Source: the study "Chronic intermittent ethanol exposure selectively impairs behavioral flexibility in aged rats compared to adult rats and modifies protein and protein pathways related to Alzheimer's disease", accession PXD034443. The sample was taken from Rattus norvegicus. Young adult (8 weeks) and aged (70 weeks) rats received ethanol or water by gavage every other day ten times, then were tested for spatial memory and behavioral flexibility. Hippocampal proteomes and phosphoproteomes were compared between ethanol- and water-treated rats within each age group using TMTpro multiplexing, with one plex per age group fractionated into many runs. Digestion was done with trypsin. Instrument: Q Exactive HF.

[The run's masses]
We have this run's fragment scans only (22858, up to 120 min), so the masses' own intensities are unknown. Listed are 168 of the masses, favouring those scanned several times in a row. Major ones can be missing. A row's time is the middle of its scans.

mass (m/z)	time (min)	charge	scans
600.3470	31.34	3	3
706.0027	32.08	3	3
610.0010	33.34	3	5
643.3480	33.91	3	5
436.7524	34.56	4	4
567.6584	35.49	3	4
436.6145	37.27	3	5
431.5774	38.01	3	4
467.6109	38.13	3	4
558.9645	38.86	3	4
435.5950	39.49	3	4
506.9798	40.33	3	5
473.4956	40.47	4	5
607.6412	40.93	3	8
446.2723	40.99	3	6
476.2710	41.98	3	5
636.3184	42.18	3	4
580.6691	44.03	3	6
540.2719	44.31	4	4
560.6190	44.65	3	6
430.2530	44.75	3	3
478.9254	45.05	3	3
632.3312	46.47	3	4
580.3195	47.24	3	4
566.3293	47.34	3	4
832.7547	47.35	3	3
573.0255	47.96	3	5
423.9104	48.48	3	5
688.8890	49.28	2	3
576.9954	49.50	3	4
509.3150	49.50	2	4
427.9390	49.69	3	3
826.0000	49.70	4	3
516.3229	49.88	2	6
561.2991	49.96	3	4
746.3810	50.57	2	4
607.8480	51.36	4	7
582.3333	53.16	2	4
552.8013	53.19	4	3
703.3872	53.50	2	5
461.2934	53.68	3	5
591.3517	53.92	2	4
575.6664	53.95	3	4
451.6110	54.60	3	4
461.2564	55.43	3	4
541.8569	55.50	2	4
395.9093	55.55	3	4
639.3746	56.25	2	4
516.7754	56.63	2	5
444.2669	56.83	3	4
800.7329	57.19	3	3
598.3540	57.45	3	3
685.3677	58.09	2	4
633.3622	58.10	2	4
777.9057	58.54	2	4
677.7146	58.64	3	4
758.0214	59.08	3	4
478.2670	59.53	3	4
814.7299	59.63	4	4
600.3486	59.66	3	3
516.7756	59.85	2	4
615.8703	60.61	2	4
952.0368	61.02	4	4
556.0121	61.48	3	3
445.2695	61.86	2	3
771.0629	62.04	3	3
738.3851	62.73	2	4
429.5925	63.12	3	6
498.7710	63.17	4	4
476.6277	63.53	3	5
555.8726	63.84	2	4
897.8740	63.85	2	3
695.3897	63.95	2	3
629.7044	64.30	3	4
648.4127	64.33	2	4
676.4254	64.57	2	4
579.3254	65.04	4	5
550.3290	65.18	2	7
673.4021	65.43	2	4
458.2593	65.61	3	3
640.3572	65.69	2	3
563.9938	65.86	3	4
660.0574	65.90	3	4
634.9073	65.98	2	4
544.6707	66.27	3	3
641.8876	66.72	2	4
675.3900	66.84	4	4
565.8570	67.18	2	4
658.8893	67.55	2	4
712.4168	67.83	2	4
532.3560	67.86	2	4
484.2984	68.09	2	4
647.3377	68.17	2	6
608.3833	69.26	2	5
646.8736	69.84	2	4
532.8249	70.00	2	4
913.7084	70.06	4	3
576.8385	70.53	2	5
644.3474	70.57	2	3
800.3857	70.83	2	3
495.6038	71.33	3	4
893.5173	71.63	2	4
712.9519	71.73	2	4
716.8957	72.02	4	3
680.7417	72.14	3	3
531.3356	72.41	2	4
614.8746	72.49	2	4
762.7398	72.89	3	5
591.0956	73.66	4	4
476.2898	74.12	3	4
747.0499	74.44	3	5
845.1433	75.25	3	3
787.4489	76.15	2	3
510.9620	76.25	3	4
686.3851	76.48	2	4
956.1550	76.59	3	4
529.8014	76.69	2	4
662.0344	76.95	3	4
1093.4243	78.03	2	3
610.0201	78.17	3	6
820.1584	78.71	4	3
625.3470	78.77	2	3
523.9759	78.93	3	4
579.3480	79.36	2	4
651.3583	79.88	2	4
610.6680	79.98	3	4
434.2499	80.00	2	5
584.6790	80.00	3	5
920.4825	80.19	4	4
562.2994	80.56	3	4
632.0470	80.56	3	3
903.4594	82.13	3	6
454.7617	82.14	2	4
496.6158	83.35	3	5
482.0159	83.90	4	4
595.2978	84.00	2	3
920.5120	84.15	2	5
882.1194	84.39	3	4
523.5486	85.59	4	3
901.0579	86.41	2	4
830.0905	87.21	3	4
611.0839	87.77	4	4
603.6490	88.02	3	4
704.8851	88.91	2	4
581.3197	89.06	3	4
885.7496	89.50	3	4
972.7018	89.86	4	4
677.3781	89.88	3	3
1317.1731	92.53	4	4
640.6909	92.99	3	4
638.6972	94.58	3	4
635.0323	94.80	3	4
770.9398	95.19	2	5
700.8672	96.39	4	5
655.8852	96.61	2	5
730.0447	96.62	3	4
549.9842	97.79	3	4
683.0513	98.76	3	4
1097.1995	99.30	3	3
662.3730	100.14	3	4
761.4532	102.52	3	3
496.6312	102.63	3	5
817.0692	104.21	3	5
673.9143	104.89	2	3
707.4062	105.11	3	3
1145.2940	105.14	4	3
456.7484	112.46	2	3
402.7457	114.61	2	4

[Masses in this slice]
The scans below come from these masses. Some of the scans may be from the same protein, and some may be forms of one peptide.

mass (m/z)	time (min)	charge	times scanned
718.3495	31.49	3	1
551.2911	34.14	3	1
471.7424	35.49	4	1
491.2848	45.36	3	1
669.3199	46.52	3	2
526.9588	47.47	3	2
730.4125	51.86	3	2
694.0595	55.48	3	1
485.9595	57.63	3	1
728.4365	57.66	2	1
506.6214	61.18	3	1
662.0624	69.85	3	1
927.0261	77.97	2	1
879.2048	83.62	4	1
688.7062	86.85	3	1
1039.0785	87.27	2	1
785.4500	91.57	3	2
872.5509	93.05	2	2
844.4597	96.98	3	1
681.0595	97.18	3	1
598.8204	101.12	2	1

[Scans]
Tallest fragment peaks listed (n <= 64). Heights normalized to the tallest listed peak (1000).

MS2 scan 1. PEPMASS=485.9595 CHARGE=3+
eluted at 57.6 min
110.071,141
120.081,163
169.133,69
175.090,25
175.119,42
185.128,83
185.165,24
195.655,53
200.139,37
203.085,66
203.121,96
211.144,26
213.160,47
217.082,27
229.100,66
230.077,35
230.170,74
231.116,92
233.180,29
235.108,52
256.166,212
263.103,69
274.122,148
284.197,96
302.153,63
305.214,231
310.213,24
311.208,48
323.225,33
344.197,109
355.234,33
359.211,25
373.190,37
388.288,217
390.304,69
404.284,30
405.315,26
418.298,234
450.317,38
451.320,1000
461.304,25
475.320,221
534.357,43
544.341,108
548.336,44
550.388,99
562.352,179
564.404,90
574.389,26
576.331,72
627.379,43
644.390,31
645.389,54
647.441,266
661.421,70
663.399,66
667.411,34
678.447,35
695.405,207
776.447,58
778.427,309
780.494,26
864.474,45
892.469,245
Peak assignments:
451.320 y1 +K(+304.21)
564.404 y2 +I
678.447 y3 +N
418.298 b1 +(+304.21)-I
475.320 b2 +G
562.352 b3 +S
663.399 b4 +T
778.427 b5 +D
892.469 b6 +N
661.421 y3-NH3
776.447 y4-NH3
544.341 b3-H2O
645.389 b4-H2O
390.304 a1
534.357 a3
864.474 a6
217.082 internal TD
230.077 internal DN
305.214 tag ion
Proposed sequence: (+304.21)-IGSTDNIK(+304.21) - 99%
Source protein: Microtubule-associated protein 2 (Map2, P15146)

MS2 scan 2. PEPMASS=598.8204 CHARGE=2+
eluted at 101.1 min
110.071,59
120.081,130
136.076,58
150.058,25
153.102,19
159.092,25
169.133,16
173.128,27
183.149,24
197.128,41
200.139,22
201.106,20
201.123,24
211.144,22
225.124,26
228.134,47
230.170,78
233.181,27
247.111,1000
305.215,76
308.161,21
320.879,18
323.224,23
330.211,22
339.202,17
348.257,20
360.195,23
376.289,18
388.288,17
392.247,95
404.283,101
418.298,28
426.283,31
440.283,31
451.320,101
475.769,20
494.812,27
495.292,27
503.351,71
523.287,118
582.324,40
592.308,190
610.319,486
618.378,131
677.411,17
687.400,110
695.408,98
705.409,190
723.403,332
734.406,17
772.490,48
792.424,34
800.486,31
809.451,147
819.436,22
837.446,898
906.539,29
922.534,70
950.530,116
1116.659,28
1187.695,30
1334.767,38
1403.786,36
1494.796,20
Peak assignments:
150.058 y1 +M
247.111 y2 +P
360.195 y3 +L
392.247 b1 +(+304.21)-S
523.287 b2 +M
610.319 b3 +S
723.403 b4 +I
837.446 b5 +N
950.530 b6 +L
592.308 b3-H2O
819.436 b5-H2O
495.292 a2
582.324 a3
695.408 a4
809.451 a5
922.534 a6
173.128 internal SI-CO
183.149 internal LP-CO
200.139 internal IN-CO
201.123 internal SI
211.144 internal LP
228.134 internal IN
305.215 tag ion
Proposed sequence: (+304.21)-SMSINLPM - 99%
Source protein: Microtubule-associated protein 2 (Map2, P15146)

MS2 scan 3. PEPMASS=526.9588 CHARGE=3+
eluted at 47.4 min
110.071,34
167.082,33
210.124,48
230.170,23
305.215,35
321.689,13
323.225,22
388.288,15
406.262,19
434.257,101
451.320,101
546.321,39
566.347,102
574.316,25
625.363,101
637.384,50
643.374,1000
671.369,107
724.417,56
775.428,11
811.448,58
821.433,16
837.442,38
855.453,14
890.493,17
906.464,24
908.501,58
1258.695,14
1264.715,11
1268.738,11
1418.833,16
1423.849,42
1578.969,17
Peak assignments:
451.320 y1 +K(+304.21)
566.347 y2 +D
637.384 y3 +A
724.417 y4 +S
811.448 y5 +S
908.501 y6 +P
434.257 b1 +(+304.21)-E
574.316 b3 +AS(-18.01)
671.369 b4 +P
855.453 b6 +PS
890.493 y6-H2O
837.442 b6-H2O
406.262 a1
546.321 a3
643.374 a4
305.215 tag ion
Proposed sequence: (+304.21)-EAS(-18.01)PPSSADK(+304.21) - 80%
Source protein: Microtubule-associated protein 2 (Map2, P15146), if the peptide is right

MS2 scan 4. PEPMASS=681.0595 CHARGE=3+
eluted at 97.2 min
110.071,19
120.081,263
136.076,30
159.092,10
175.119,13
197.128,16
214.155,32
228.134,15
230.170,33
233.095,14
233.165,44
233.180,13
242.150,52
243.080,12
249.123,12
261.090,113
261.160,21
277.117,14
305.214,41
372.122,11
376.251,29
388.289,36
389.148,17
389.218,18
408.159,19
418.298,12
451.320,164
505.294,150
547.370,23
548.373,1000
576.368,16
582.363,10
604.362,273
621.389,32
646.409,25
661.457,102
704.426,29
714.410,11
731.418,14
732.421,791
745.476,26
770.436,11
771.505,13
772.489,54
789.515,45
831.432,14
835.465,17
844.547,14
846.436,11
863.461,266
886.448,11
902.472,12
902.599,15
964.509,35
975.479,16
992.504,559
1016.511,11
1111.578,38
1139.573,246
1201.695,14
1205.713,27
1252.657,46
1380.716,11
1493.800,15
Peak assignments:
451.320 y1 +K(+304.21)
548.373 y2 +P
661.457 y3 +L
789.515 y4 +Q
902.599 y5 +I
376.251 b1 +(+304.21)-A
505.294 b2 +E
604.362 b3 +V
732.421 b4 +Q
863.461 b5 +M
992.504 b6 +E
1139.573 b7 +F
1252.657 b8 +I
1380.716 b9 +Q
1493.800 b10 +L
771.505 y4-H2O
772.489 y4-NH3
714.410 b4-H2O
846.436 b5-NH3
975.479 b6-NH3
576.368 a3
704.426 a4
835.465 a5
964.509 a6
1111.578 a7
214.155 internal IQ-CO
228.134 internal VQ
233.095 internal ME-CO
233.165 internal FI-CO
242.150 internal IQ
243.080 internal ME-H2O
249.123 internal EF-CO
261.090 internal ME
261.160 internal FI
277.117 internal EF
389.148 internal QME
389.218 internal FIQ
408.159 internal MEF
120.081 immonium F
305.214 tag ion
Proposed sequence: (+304.21)-AEVQMEFIQLPK(+304.21) - 99%
Source protein: Microtubule-associated protein 2 (Map2, P15146)

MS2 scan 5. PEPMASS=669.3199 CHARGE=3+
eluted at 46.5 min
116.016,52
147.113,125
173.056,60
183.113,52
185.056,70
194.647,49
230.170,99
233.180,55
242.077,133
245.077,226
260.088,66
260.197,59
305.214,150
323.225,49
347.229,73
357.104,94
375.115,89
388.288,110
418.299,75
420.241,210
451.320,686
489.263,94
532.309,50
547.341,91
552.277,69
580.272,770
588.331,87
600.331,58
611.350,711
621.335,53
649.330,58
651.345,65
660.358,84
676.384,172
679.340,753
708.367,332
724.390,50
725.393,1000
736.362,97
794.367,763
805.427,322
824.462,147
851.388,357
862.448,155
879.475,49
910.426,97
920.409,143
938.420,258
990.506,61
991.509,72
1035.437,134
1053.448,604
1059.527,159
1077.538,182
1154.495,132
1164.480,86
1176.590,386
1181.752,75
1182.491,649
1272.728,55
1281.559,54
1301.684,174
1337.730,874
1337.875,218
Peak assignments:
451.320 y1 +K(+304.21)
611.350 y2 +C(+57.02)
725.393 y3 +N
824.462 y4 +V
420.241 b1 +(+304.21)-D
580.272 b2 +C(+57.02)
679.340 b3 +V
794.367 b4 +D
851.388 b5 +G
938.420 b6 +S
1053.448 b7 +D
1182.491 b8 +E
1281.559 b9 +V
708.367 y3-NH3
920.409 b6-H2O
1035.437 b7-H2O
1164.480 b8-H2O
552.277 a2
651.345 a3
910.426 a6
1154.495 a8
173.056 internal DG
242.077 internal DGS-H2O
245.077 internal DE
260.088 internal DGS
375.115 internal DGSD
305.214 tag ion
Proposed sequence: (+304.21)-DC(+57.02)VDGSDEVNC(+57.02)K(+304.21) - 99%
Source protein: Very low-density lipoprotein receptor (Vldlr, P98166)

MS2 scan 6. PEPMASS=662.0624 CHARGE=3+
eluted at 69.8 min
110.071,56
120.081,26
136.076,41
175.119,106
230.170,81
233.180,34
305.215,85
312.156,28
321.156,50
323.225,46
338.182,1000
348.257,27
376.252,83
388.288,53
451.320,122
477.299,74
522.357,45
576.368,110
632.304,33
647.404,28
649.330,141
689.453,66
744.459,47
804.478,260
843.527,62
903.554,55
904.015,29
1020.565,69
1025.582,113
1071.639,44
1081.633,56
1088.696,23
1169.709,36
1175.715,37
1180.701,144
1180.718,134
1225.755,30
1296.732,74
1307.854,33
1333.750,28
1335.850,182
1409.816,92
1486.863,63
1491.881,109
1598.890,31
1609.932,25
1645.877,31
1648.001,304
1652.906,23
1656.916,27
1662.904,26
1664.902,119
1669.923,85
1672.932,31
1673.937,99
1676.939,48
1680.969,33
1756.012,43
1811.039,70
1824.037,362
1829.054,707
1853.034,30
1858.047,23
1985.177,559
Peak assignments:
175.119 y1 +R
338.182 y2 +Y
649.330 y5 +PVD
1081.633 y6 +K(+304.21)
1180.701 y7 +V
376.252 b1 +(+304.21)-A
477.299 b2 +T
576.368 b3 +V
689.453 b4 +I
804.478 b5 +D
903.554 b6 +V
1335.850 b7 +K(+304.21)
321.156 y2-NH3
632.304 y5-NH3
348.257 a1
1307.854 a7
312.156 internal PVD
647.404 internal DVK(+304.21)
744.459 internal DVK(+304.21)P
136.076 immonium Y
305.215 tag ion
Proposed sequence: (+304.21)-ATVIDVK(+304.21)PVDYR - 99%
Source protein: Replication protein A subunit (Rpa1, Q7TP21)

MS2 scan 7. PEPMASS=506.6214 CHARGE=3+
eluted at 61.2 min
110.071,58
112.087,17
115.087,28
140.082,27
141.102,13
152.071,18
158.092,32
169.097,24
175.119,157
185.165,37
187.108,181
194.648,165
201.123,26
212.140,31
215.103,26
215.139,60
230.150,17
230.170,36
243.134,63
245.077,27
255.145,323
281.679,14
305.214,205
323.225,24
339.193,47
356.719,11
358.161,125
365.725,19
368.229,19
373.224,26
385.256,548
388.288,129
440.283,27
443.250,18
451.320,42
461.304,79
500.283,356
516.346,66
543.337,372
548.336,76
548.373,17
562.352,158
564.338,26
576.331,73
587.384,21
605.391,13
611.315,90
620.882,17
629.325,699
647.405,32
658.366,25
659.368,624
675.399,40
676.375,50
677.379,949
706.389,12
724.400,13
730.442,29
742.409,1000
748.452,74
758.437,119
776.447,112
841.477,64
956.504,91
Peak assignments:
175.119 y1 +R
385.256 y3 +IP
500.283 y4 +D
629.325 y5 +E
742.409 y6 +L
841.477 y7 +V
956.504 y8 +D
562.352 b2 +EK(+304.21)
281.679 b2^2
677.379 b3 +D
339.193 b3^2
776.447 b4 +V
158.092 y1-NH3
255.145 y2-NH3
368.229 y3-NH3
611.315 y5-H2O
724.400 y6-H2O
659.368 b3-H2O
758.437 b4-H2O
748.452 a4
187.108 internal DV-CO
215.103 internal DV
215.139 internal LE-CO
243.134 internal LE
245.077 internal ED
358.161 internal LED
548.336 internal K(+304.21)D
647.405 internal K(+304.21)DV
112.087 immonium R-NH3
305.214 tag ion
Proposed sequence: EK(+304.21)DVLEDIPR - 99%
Source protein: Microtubule-associated protein 2 (Map2, P15146)

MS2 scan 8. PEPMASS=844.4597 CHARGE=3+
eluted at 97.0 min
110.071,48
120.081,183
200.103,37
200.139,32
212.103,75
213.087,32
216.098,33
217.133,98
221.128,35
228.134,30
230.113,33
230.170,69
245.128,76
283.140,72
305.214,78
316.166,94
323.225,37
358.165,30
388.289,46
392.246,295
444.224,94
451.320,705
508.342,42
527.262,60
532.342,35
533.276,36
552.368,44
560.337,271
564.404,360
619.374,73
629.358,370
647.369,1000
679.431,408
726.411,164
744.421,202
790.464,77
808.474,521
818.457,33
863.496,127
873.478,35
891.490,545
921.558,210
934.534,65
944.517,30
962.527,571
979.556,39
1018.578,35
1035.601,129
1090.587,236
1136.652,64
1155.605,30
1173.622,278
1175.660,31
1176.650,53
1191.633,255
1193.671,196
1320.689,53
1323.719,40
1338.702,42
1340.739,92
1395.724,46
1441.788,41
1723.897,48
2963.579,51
Peak assignments:
451.320 y1 +K(+304.21)
564.404 y2 +I
679.431 y3 +D
808.474 y4 +E
921.558 y5 +L
1035.601 y6 +N
1136.652 y7 +T
1193.671 y8 +G
1340.739 y9 +F
1441.788 y10 +T
392.246 b1 +(+304.21)-S
560.337 b3 +PA
647.369 b4 +S
744.421 b5 +P
891.490 b6 +F
962.527 b7 +A
1090.587 b8 +Q
1191.633 b9 +T
1338.702 b10 +F
1395.724 b11 +G
1723.897 b14 +TNL
790.464 y4-H2O
1018.578 y6-NH3
1175.660 y8-H2O
1176.650 y8-NH3
1323.719 y9-NH3
629.358 b4-H2O
726.411 b5-H2O
873.478 b6-H2O
944.517 b7-H2O
1173.622 b9-H2O
1320.689 b10-H2O
532.342 a3
619.374 a4
863.496 a6
934.534 a7
200.103 internal AQ
200.139 internal NL-CO
212.103 internal QT-H2O
216.098 internal TN
217.133 internal PF-CO
228.134 internal NL
230.113 internal QT
245.128 internal PF
316.166 internal PFA
444.224 internal PFAQ
120.081 immonium F
305.214 tag ion
Proposed sequence: (+304.21)-SPASPFAQTFGTNLEDIK(+304.21) - 99%
Source protein: Microtubule-associated protein 2 (Map2, P15146)

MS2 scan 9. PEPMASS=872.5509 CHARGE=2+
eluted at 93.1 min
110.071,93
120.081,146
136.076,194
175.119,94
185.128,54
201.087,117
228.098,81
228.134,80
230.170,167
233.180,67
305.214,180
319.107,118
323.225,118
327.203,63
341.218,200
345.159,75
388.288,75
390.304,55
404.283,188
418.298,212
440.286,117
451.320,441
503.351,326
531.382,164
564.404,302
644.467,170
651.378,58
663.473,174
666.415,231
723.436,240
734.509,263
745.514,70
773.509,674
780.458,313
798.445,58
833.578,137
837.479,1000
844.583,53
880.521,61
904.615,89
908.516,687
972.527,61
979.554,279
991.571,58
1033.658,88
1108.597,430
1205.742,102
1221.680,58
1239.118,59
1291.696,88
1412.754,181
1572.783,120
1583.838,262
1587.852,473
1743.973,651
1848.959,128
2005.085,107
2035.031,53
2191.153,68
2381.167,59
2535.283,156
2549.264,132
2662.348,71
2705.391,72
Peak assignments:
451.320 y1 +K(+304.21)
564.404 y2 +L
663.473 y3 +V
734.509 y4 +A
833.578 y5 +V
904.615 y6 +A
1033.658 y7 +E
1205.742 y9 +TA
341.218 b3 +IVQ
440.286 b4 +V
305.214 tag ion
Proposed sequence: IVQVVTAEAVAVLK(+304.21) - 99%
Source protein: Microtubule-associated protein 2 (Map2, P15146)

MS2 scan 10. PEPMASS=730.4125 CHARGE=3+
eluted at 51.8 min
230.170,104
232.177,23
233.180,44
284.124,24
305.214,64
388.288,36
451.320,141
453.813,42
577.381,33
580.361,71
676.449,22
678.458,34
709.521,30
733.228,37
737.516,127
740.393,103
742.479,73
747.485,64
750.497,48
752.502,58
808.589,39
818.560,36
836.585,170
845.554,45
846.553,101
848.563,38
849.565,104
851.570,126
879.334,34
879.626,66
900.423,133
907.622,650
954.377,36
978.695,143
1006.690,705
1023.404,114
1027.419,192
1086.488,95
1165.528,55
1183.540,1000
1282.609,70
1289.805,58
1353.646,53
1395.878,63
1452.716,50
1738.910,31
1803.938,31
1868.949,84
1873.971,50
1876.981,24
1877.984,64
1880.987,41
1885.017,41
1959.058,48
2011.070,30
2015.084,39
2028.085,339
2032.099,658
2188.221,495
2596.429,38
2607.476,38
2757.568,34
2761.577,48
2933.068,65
Peak assignments:
451.320 y1 +K(+304.21)
580.361 y2 +E
740.393 y3 +C(+57.02)
900.423 y4 +C(+57.02)
1086.488 y6 +GE
1183.540 y7 +P
1282.609 y8 +V
1353.646 y9 +A
1452.716 y10 +V
737.516 b1 +(+304.21)-K(+304.21)
836.585 b2 +V
907.622 b3 +A
1006.690 b4 +V
1289.805 b7 +PGE
1738.910 b10 +C(+57.02)C(+57.02)E
1165.528 y7-H2O
709.521 a1
808.589 a2
879.626 a3
978.695 a4
284.124 internal PGE
733.228 internal PGEC(+57.02)C(+57.02)E
305.214 tag ion
Proposed sequence: (+304.21)-K(+304.21)VAVPGEC(+57.02)C(+57.02)EK(+304.21) - 99%
Source protein: CCN family member 3 (Ccn3, Q9QZQ5)

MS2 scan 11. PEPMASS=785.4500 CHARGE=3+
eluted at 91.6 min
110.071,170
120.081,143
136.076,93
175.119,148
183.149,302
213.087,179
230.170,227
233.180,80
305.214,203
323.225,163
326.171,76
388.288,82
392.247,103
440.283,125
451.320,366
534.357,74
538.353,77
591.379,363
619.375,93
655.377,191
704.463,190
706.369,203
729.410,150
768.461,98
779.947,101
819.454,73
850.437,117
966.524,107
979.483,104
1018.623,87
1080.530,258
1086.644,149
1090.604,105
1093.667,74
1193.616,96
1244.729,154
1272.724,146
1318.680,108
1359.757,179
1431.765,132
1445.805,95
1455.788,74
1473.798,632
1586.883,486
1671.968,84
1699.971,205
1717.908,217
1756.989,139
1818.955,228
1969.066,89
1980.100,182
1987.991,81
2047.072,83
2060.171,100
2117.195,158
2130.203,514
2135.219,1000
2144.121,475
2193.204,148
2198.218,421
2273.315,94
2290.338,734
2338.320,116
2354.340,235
Peak assignments: no ion series assigned
Proposed sequence: no reliable match

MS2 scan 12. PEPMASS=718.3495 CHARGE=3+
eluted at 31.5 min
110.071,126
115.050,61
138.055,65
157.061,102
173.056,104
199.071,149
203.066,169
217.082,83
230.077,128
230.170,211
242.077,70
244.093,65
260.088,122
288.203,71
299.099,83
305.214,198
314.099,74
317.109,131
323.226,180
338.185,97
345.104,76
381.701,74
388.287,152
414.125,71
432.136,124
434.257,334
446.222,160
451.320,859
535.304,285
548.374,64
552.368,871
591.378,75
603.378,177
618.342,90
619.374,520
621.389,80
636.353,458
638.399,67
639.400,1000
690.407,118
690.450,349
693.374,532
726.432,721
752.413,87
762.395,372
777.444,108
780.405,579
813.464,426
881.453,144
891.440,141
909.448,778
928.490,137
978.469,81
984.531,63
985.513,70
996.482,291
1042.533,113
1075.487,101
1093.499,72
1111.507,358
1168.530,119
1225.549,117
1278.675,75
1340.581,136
Peak assignments:
451.320 y1 +K(+304.21)
552.368 y2 +T
639.400 y3 +S
726.432 y4 +S
813.464 y5 +S
928.490 y6 +D
985.513 y7 +G
1042.533 y8 +G
434.257 b1 +(+304.21)-E
535.304 b2 +T
636.353 b3 +T
693.374 b4 +G
780.405 b5 +S
909.448 b6 +E
996.482 b7 +S
1111.507 b8 +D
1168.530 b9 +G
1225.549 b10 +G
1340.581 b11 +D
621.389 y3-H2O
618.342 b3-H2O
762.395 b5-H2O
891.440 b6-H2O
978.469 b7-H2O
1093.499 b8-H2O
752.413 a5
881.453 a6
115.050 internal GG
173.056 internal DG
199.071 internal SE-H2O
203.066 internal SD
217.082 internal SE
230.077 internal DGG
242.077 internal SDG-H2O
260.088 internal SDG
317.109 internal SDGG
345.104 internal DGGD
305.214 tag ion
Proposed sequence: (+304.21)-ETTGSESDGGDSSSTK(+304.21) - 99%
Source protein: SH3 domain-containing kinase-binding protein 1 (Sh3kbp1, Q925Q9)

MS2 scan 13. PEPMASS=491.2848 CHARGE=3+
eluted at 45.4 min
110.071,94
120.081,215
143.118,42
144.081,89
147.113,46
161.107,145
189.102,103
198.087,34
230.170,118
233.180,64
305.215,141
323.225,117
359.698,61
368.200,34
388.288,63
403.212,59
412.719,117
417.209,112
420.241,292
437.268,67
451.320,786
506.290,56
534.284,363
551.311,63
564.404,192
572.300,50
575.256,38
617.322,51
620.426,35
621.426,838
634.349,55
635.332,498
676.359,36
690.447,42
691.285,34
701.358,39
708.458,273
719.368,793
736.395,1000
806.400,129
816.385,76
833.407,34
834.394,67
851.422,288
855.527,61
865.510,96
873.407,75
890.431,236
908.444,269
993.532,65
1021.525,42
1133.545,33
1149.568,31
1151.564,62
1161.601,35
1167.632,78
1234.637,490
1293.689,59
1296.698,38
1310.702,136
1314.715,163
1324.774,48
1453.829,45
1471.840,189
Peak assignments:
451.320 y1 +K(+304.21)
564.404 y2 +L
420.241 b1 +(+304.21)-D
534.284 b2 +N
635.332 b3 +T
908.444 b5 +WS
1021.525 b6 +L
617.322 b3-H2O
890.431 b5-H2O
506.290 a2
993.532 a6
1471.840 precursor
305.215 tag ion
Proposed sequence: (+304.21)-DNTWSLK(+304.21) - 70%
Source protein: Coiled-coil domain containing 187 (Ccdc187, A0A8I6GIU0), if the peptide is right

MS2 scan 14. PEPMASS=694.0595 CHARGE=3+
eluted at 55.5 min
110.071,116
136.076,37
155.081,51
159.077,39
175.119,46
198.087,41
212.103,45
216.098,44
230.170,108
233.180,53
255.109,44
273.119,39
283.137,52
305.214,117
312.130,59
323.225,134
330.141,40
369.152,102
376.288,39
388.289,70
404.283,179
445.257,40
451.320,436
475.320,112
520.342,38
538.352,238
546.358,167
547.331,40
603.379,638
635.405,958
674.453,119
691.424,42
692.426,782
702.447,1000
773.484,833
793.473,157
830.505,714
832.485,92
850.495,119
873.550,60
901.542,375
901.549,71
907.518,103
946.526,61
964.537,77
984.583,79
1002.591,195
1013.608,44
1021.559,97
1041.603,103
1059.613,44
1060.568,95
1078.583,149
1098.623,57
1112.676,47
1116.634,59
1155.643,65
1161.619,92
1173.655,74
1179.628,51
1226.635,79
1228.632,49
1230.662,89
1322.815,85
Peak assignments:
451.320 y1 +K(+304.21)
538.352 y2 +S
635.405 y3 +P
692.426 y4 +G
793.473 y5 +T
850.495 y6 +G
907.518 y7 +G
964.537 y8 +G
1021.559 y9 +G
1078.583 y10 +G
1179.628 y11 +T
404.283 b1 +(+304.21)-V
475.320 b2 +A
546.358 b3 +A
603.379 b4 +G
702.447 b5 +V
773.484 b6 +A
830.505 b7 +G
901.542 b8 +A
1002.591 b9 +T
1059.613 b10 +G
1116.634 b11 +G
1173.655 b12 +G
520.342 y2-H2O
832.485 y6-H2O
445.257 y7-H2O^2
946.526 y8-H2O
1060.568 y10-H2O
1161.619 y11-H2O
984.583 b9-H2O
1041.603 b10-H2O
1098.623 b11-H2O
1155.643 b12-H2O
376.288 a1
674.453 a5
873.550 a8
155.081 internal GP
159.077 internal TG
198.087 internal TGG-H2O
216.098 internal TGG
273.119 internal TGGG
305.214 tag ion
Proposed sequence: (+304.21)-VAAGVAGATGGGGGTGPSK(+304.21) - 99%
Source protein: RCG59919 (Cbx6, A6HSU4)

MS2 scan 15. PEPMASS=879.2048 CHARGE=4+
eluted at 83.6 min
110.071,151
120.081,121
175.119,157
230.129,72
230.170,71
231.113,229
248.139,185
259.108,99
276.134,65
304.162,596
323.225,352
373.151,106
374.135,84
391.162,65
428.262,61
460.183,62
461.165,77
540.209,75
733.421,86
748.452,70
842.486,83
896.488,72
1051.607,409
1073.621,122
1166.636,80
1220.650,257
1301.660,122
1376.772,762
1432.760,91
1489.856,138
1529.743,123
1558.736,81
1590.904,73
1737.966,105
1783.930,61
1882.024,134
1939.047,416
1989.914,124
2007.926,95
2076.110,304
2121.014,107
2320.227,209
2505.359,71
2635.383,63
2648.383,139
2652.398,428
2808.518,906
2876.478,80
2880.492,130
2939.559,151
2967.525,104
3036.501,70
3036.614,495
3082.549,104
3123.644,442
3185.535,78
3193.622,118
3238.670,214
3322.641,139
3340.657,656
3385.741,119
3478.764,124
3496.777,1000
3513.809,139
Peak assignments:
175.119 y1 +R
304.162 y2 +E
1051.607 y6
1166.636 y7 +D
1376.772 y9 +PL
1489.856 y10 +L
1590.904 y11 +T
1737.966 y12 +F
1882.024 y14 +GS
1939.047 y15 +G
2076.110 y16 +H
2320.227 y18 +PF
1558.736 b11-NH3
2007.926 b16-NH3
2121.014 b17-NH3
3193.622 b24-NH3
3322.641 b25-NH3
3513.809 precursor
748.452 internal DTVK(+304.21)
110.071 immonium H
120.081 immonium F
Proposed sequence: (+304.21)-QFDSPMPSPFHGGSFTLPLDTVK(+304.21)DER - 99%
Source protein: Microtubule-associated protein 2 (Map2, P15146)

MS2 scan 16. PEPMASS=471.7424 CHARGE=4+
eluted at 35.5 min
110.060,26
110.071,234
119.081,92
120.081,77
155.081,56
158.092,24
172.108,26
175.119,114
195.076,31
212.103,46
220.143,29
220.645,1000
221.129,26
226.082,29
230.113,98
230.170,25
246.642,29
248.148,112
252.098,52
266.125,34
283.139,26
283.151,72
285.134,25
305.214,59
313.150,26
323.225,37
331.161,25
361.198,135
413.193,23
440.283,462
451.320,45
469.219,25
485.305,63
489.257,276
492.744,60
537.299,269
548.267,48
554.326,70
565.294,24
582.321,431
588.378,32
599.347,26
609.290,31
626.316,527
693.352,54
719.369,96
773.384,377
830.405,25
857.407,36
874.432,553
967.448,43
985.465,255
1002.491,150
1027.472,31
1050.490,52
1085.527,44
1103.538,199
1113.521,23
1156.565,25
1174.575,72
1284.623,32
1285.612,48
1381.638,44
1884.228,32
Peak assignments:
175.119 y1 +R
361.198 y2 +W
489.257 y3 +Q
626.316 y4 +H
773.384 y5 +F
874.432 y6 +T
1002.491 y7 +Q
1103.538 y8 +T
1174.575 y9 +A
582.321 b2 +(+304.21)-YN
158.092 y1-NH3
609.290 y4-NH3
857.407 y6-NH3
985.465 y7-NH3
492.744 y7-H2O^2
1085.527 y8-H2O
1156.565 y9-H2O
1284.623 y10-H2O
1285.612 y10-NH3
565.294 b2-NH3
693.352 b3-NH3
440.283 a1
554.326 a2
212.103 internal TQ-H2O
230.113 internal TQ
266.125 internal HQ
285.134 internal FH
313.150 internal TQT-H2O
331.161 internal TQT
413.193 internal FHQ
110.071 immonium H
120.081 immonium F
305.214 tag ion
Proposed sequence: (+304.21)-YNQATQTFHQWR - 99%
Source protein: ENAH, actin regulator (Enah, A0A8I6GMP8)

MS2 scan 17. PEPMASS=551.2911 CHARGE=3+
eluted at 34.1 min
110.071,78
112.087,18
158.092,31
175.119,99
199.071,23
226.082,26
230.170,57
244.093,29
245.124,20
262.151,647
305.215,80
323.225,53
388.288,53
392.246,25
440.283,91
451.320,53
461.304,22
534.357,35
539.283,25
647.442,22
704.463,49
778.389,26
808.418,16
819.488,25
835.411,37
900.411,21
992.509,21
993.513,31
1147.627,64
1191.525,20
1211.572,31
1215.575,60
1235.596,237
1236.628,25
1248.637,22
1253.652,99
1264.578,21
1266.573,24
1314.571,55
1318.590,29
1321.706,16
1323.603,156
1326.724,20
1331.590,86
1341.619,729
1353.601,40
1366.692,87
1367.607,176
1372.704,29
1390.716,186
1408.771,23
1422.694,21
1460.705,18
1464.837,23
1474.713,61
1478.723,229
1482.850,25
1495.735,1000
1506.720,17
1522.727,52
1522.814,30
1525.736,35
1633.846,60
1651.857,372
Peak assignments: no ion series assigned
Proposed sequence: none found

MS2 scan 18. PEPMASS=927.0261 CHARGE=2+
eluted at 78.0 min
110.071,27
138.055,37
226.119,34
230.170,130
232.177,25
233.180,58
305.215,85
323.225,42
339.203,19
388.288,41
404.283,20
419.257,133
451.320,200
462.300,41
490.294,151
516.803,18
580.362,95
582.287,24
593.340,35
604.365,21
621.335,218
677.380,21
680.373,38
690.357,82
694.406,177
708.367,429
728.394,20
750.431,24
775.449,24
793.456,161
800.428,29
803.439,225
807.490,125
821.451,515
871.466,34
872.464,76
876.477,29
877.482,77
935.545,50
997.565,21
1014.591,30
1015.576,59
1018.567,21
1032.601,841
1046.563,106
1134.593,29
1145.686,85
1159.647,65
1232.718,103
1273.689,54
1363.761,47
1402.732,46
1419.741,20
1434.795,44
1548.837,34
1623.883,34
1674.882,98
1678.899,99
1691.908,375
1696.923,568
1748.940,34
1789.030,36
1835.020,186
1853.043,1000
Peak assignments:
451.320 y1 +K(+304.21)
580.362 y2 +E
694.406 y3 +N
807.490 y4 +L
935.545 y5 +Q
1032.601 y6 +P
516.803 y6^2
1145.686 y7 +L
1232.718 y8 +S
1363.761 y9 +M
1434.795 y10 +A
419.257 b1 +(+304.21)-N
490.294 b2 +A
621.335 b3 +M
708.367 b4 +S
821.451 b5 +L
1046.563 b7 +PQ
1159.647 b8 +L
1273.689 b9 +N
1402.732 b10 +E
677.380 y3-NH3
1014.591 y6-H2O
1015.576 y6-NH3
690.357 b4-H2O
803.439 b5-H2O
462.300 a2
593.340 a3
680.373 a4
793.456 a5
1018.567 a7
1853.043 precursor
226.119 internal PQ
339.203 internal LPQ
582.287 internal PQLNE
305.215 tag ion
Proposed sequence: (+304.21)-NAMSLPQLNEK(+304.21) - 99%
Source protein: CDC42 effector protein (Rho GTPase binding) 4 (Predicted), isoform CRA_a (Cdc42ep4, A0A8I5Y758)

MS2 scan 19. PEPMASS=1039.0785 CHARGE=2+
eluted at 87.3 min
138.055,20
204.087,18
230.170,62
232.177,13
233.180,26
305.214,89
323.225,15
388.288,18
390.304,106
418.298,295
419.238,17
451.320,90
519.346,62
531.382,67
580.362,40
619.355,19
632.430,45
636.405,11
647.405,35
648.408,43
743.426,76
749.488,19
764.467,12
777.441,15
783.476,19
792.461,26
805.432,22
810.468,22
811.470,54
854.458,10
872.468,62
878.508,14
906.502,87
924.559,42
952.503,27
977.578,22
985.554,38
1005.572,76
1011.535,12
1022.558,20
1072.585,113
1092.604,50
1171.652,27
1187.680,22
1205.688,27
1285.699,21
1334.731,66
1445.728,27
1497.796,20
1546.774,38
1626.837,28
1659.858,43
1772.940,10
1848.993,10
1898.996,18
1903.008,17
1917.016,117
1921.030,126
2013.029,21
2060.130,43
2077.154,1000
Peak assignments:
451.320 y1 +K(+304.21)
580.362 y2 +E
743.426 y3 +Y
872.468 y4 +E
985.554 y5 +L
1072.585 y6 +S
1171.652 y7 +V
1285.699 y8 +N
1445.728 y9 +C(+57.02)
1546.774 y10 +T
1659.858 y11 +L
418.298 b1 +(+304.21)-I
531.382 b2 +L
632.430 b3 +T
792.461 b4 +C(+57.02)
906.502 b5 +N
1005.572 b6 +V
1092.604 b7 +S
1205.688 b8 +L
1334.731 b9 +E
1497.796 b10 +Y
1626.837 b11 +E
854.458 y4-H2O
1187.680 b8-H2O
390.304 a1
764.467 a4
878.508 a5
977.578 a6
2077.154 precursor
305.214 tag ion
Proposed sequence: (+304.21)-ILTC(+57.02)NVSLEYEK(+304.21) - 99%
Source protein: T-complex protein 1 subunit zeta (Cct6a, F7ELS2)

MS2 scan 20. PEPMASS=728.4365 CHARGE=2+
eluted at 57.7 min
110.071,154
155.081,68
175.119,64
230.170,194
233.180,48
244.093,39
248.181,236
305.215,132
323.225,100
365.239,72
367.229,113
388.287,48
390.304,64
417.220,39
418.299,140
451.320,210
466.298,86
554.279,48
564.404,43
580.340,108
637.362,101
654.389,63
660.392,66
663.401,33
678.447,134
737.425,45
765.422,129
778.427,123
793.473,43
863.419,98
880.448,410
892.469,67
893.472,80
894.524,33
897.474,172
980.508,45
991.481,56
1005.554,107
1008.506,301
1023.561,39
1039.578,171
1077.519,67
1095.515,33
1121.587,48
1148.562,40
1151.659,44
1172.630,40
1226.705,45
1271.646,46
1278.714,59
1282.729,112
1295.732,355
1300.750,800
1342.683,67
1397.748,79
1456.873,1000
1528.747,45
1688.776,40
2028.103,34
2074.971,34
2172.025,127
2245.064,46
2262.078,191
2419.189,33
Same neutral mass as scan 1, in a different charge state and at about the same time. Recurring here: that scan's b1, b4, b5, b6, y1, y2 and y3.
Peak assignments:
451.320 y1 +K(+304.21)
564.404 y2 +I
678.447 y3 +N
793.473 y4 +D
894.524 y5 +T
418.299 b1 +(+304.21)-I
663.401 b4 +GST
778.427 b5 +D
892.469 b6 +N
1005.554 b7 +I
390.304 a1
305.215 tag ion
Proposed sequence: (+304.21)-IGSTDNIK(+304.21) - 90%
Source protein: Microtubule-associated protein 2 (Map2, P15146)

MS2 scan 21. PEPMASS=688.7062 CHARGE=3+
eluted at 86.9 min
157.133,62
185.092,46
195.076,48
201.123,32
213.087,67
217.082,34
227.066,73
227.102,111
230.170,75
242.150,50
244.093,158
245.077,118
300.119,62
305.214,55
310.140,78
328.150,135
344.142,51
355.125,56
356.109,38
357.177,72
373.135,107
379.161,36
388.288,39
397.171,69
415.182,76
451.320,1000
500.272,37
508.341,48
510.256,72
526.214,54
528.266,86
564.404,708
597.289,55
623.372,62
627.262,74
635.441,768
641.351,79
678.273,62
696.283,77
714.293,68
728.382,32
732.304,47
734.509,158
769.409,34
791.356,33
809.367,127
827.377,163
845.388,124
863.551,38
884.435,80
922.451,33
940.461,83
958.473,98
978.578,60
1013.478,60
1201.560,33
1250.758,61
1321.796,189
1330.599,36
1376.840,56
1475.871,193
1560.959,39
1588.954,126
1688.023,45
Peak assignments:
451.320 y1 +K(+304.21)
564.404 y2 +L
635.441 y3 +A
734.509 y4 +V
863.551 y5 +E
978.578 y6 +D
415.182 b4
732.304 b7 +ETS
845.388 b8 +L
958.473 b9 +I
1201.560 b11 +QD
1330.599 b12 +E
213.087 b2-H2O
300.119 b3-H2O
397.171 b4-H2O
526.214 b5-H2O
627.262 b6-H2O
714.293 b7-H2O
827.377 b8-H2O
940.461 b9-H2O
185.092 internal SP
201.123 internal SL
217.082 internal DE-CO
227.066 internal DE-H2O
227.102 internal PE
242.150 internal IQ
244.093 internal QD
245.077 internal DE
310.140 internal PET-H2O
328.150 internal PET
344.142 internal DEV
355.125 internal QDE-H2O
357.177 internal IQD
373.135 internal QDE
528.266 internal PETSL
641.351 internal PETSLI
305.214 tag ion
Proposed sequence: ETSPETSLIQDEVALK(+304.21) - 99%
Source protein: Microtubule-associated protein 2 (Map2, P15146)

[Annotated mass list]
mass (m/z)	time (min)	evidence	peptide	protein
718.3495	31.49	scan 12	(+304.21)-ETTGSESDGGDSSSTK(+304.21)	Sh3kbp1
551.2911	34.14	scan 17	unknown	-
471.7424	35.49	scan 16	(+304.21)-YNQATQTFHQWR	Enah
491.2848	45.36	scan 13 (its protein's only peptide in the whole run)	(+304.21)-DNTWSLK(+304.21) (uncertain)	Ccdc187, if the peptide is right (rests on one peptide)
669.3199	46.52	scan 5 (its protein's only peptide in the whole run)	(+304.21)-DC(+57.02)VDGSDEVNC(+57.02)K(+304.21)	Vldlr (rests on one peptide)
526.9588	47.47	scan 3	(+304.21)-EAS(-18.01)PPSSADK(+304.21) (uncertain)	Map2, if the peptide is right
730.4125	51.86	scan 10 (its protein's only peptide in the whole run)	(+304.21)-K(+304.21)VAVPGEC(+57.02)C(+57.02)EK(+304.21)	Ccn3 (rests on one peptide)
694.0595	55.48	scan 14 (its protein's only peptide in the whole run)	(+304.21)-VAAGVAGATGGGGGTGPSK(+304.21)	Cbx6 (rests on one peptide)
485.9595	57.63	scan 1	(+304.21)-IGSTDNIK(+304.21)	Map2
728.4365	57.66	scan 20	(+304.21)-IGSTDNIK(+304.21)	Map2
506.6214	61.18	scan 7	EK(+304.21)DVLEDIPR	Map2
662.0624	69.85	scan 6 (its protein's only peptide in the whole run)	(+304.21)-ATVIDVK(+304.21)PVDYR	Rpa1 (rests on one peptide)
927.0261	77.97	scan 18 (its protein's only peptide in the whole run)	(+304.21)-NAMSLPQLNEK(+304.21)	Cdc42ep4 (rests on one peptide)
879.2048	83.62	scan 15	(+304.21)-QFDSPMPSPFHGGSFTLPLDTVK(+304.21)DER	Map2
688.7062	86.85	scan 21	ETSPETSLIQDEVALK(+304.21)	Map2
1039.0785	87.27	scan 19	(+304.21)-ILTC(+57.02)NVSLEYEK(+304.21)	Cct6a
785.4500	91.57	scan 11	unknown	-
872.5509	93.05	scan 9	IVQVVTAEAVAVLK(+304.21)	Map2
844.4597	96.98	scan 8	(+304.21)-SPASPFAQTFGTNLEDIK(+304.21)	Map2
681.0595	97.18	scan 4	(+304.21)-AEVQMEFIQLPK(+304.21)	Map2
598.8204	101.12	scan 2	(+304.21)-SMSINLPM	Map2

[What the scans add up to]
- Scans 1, 2, 4, 7, 8, 9, 15, 20 and 21: 8 peptides of Microtubule-associated protein 2 (Map2, P15146). These scans cover residues 94-107, 221-238, 294-303, 308-333, 702-709, 1160-1175, 1197-1208 and 1680-1687 of its 1861 residues. Scan 3 may belong here too.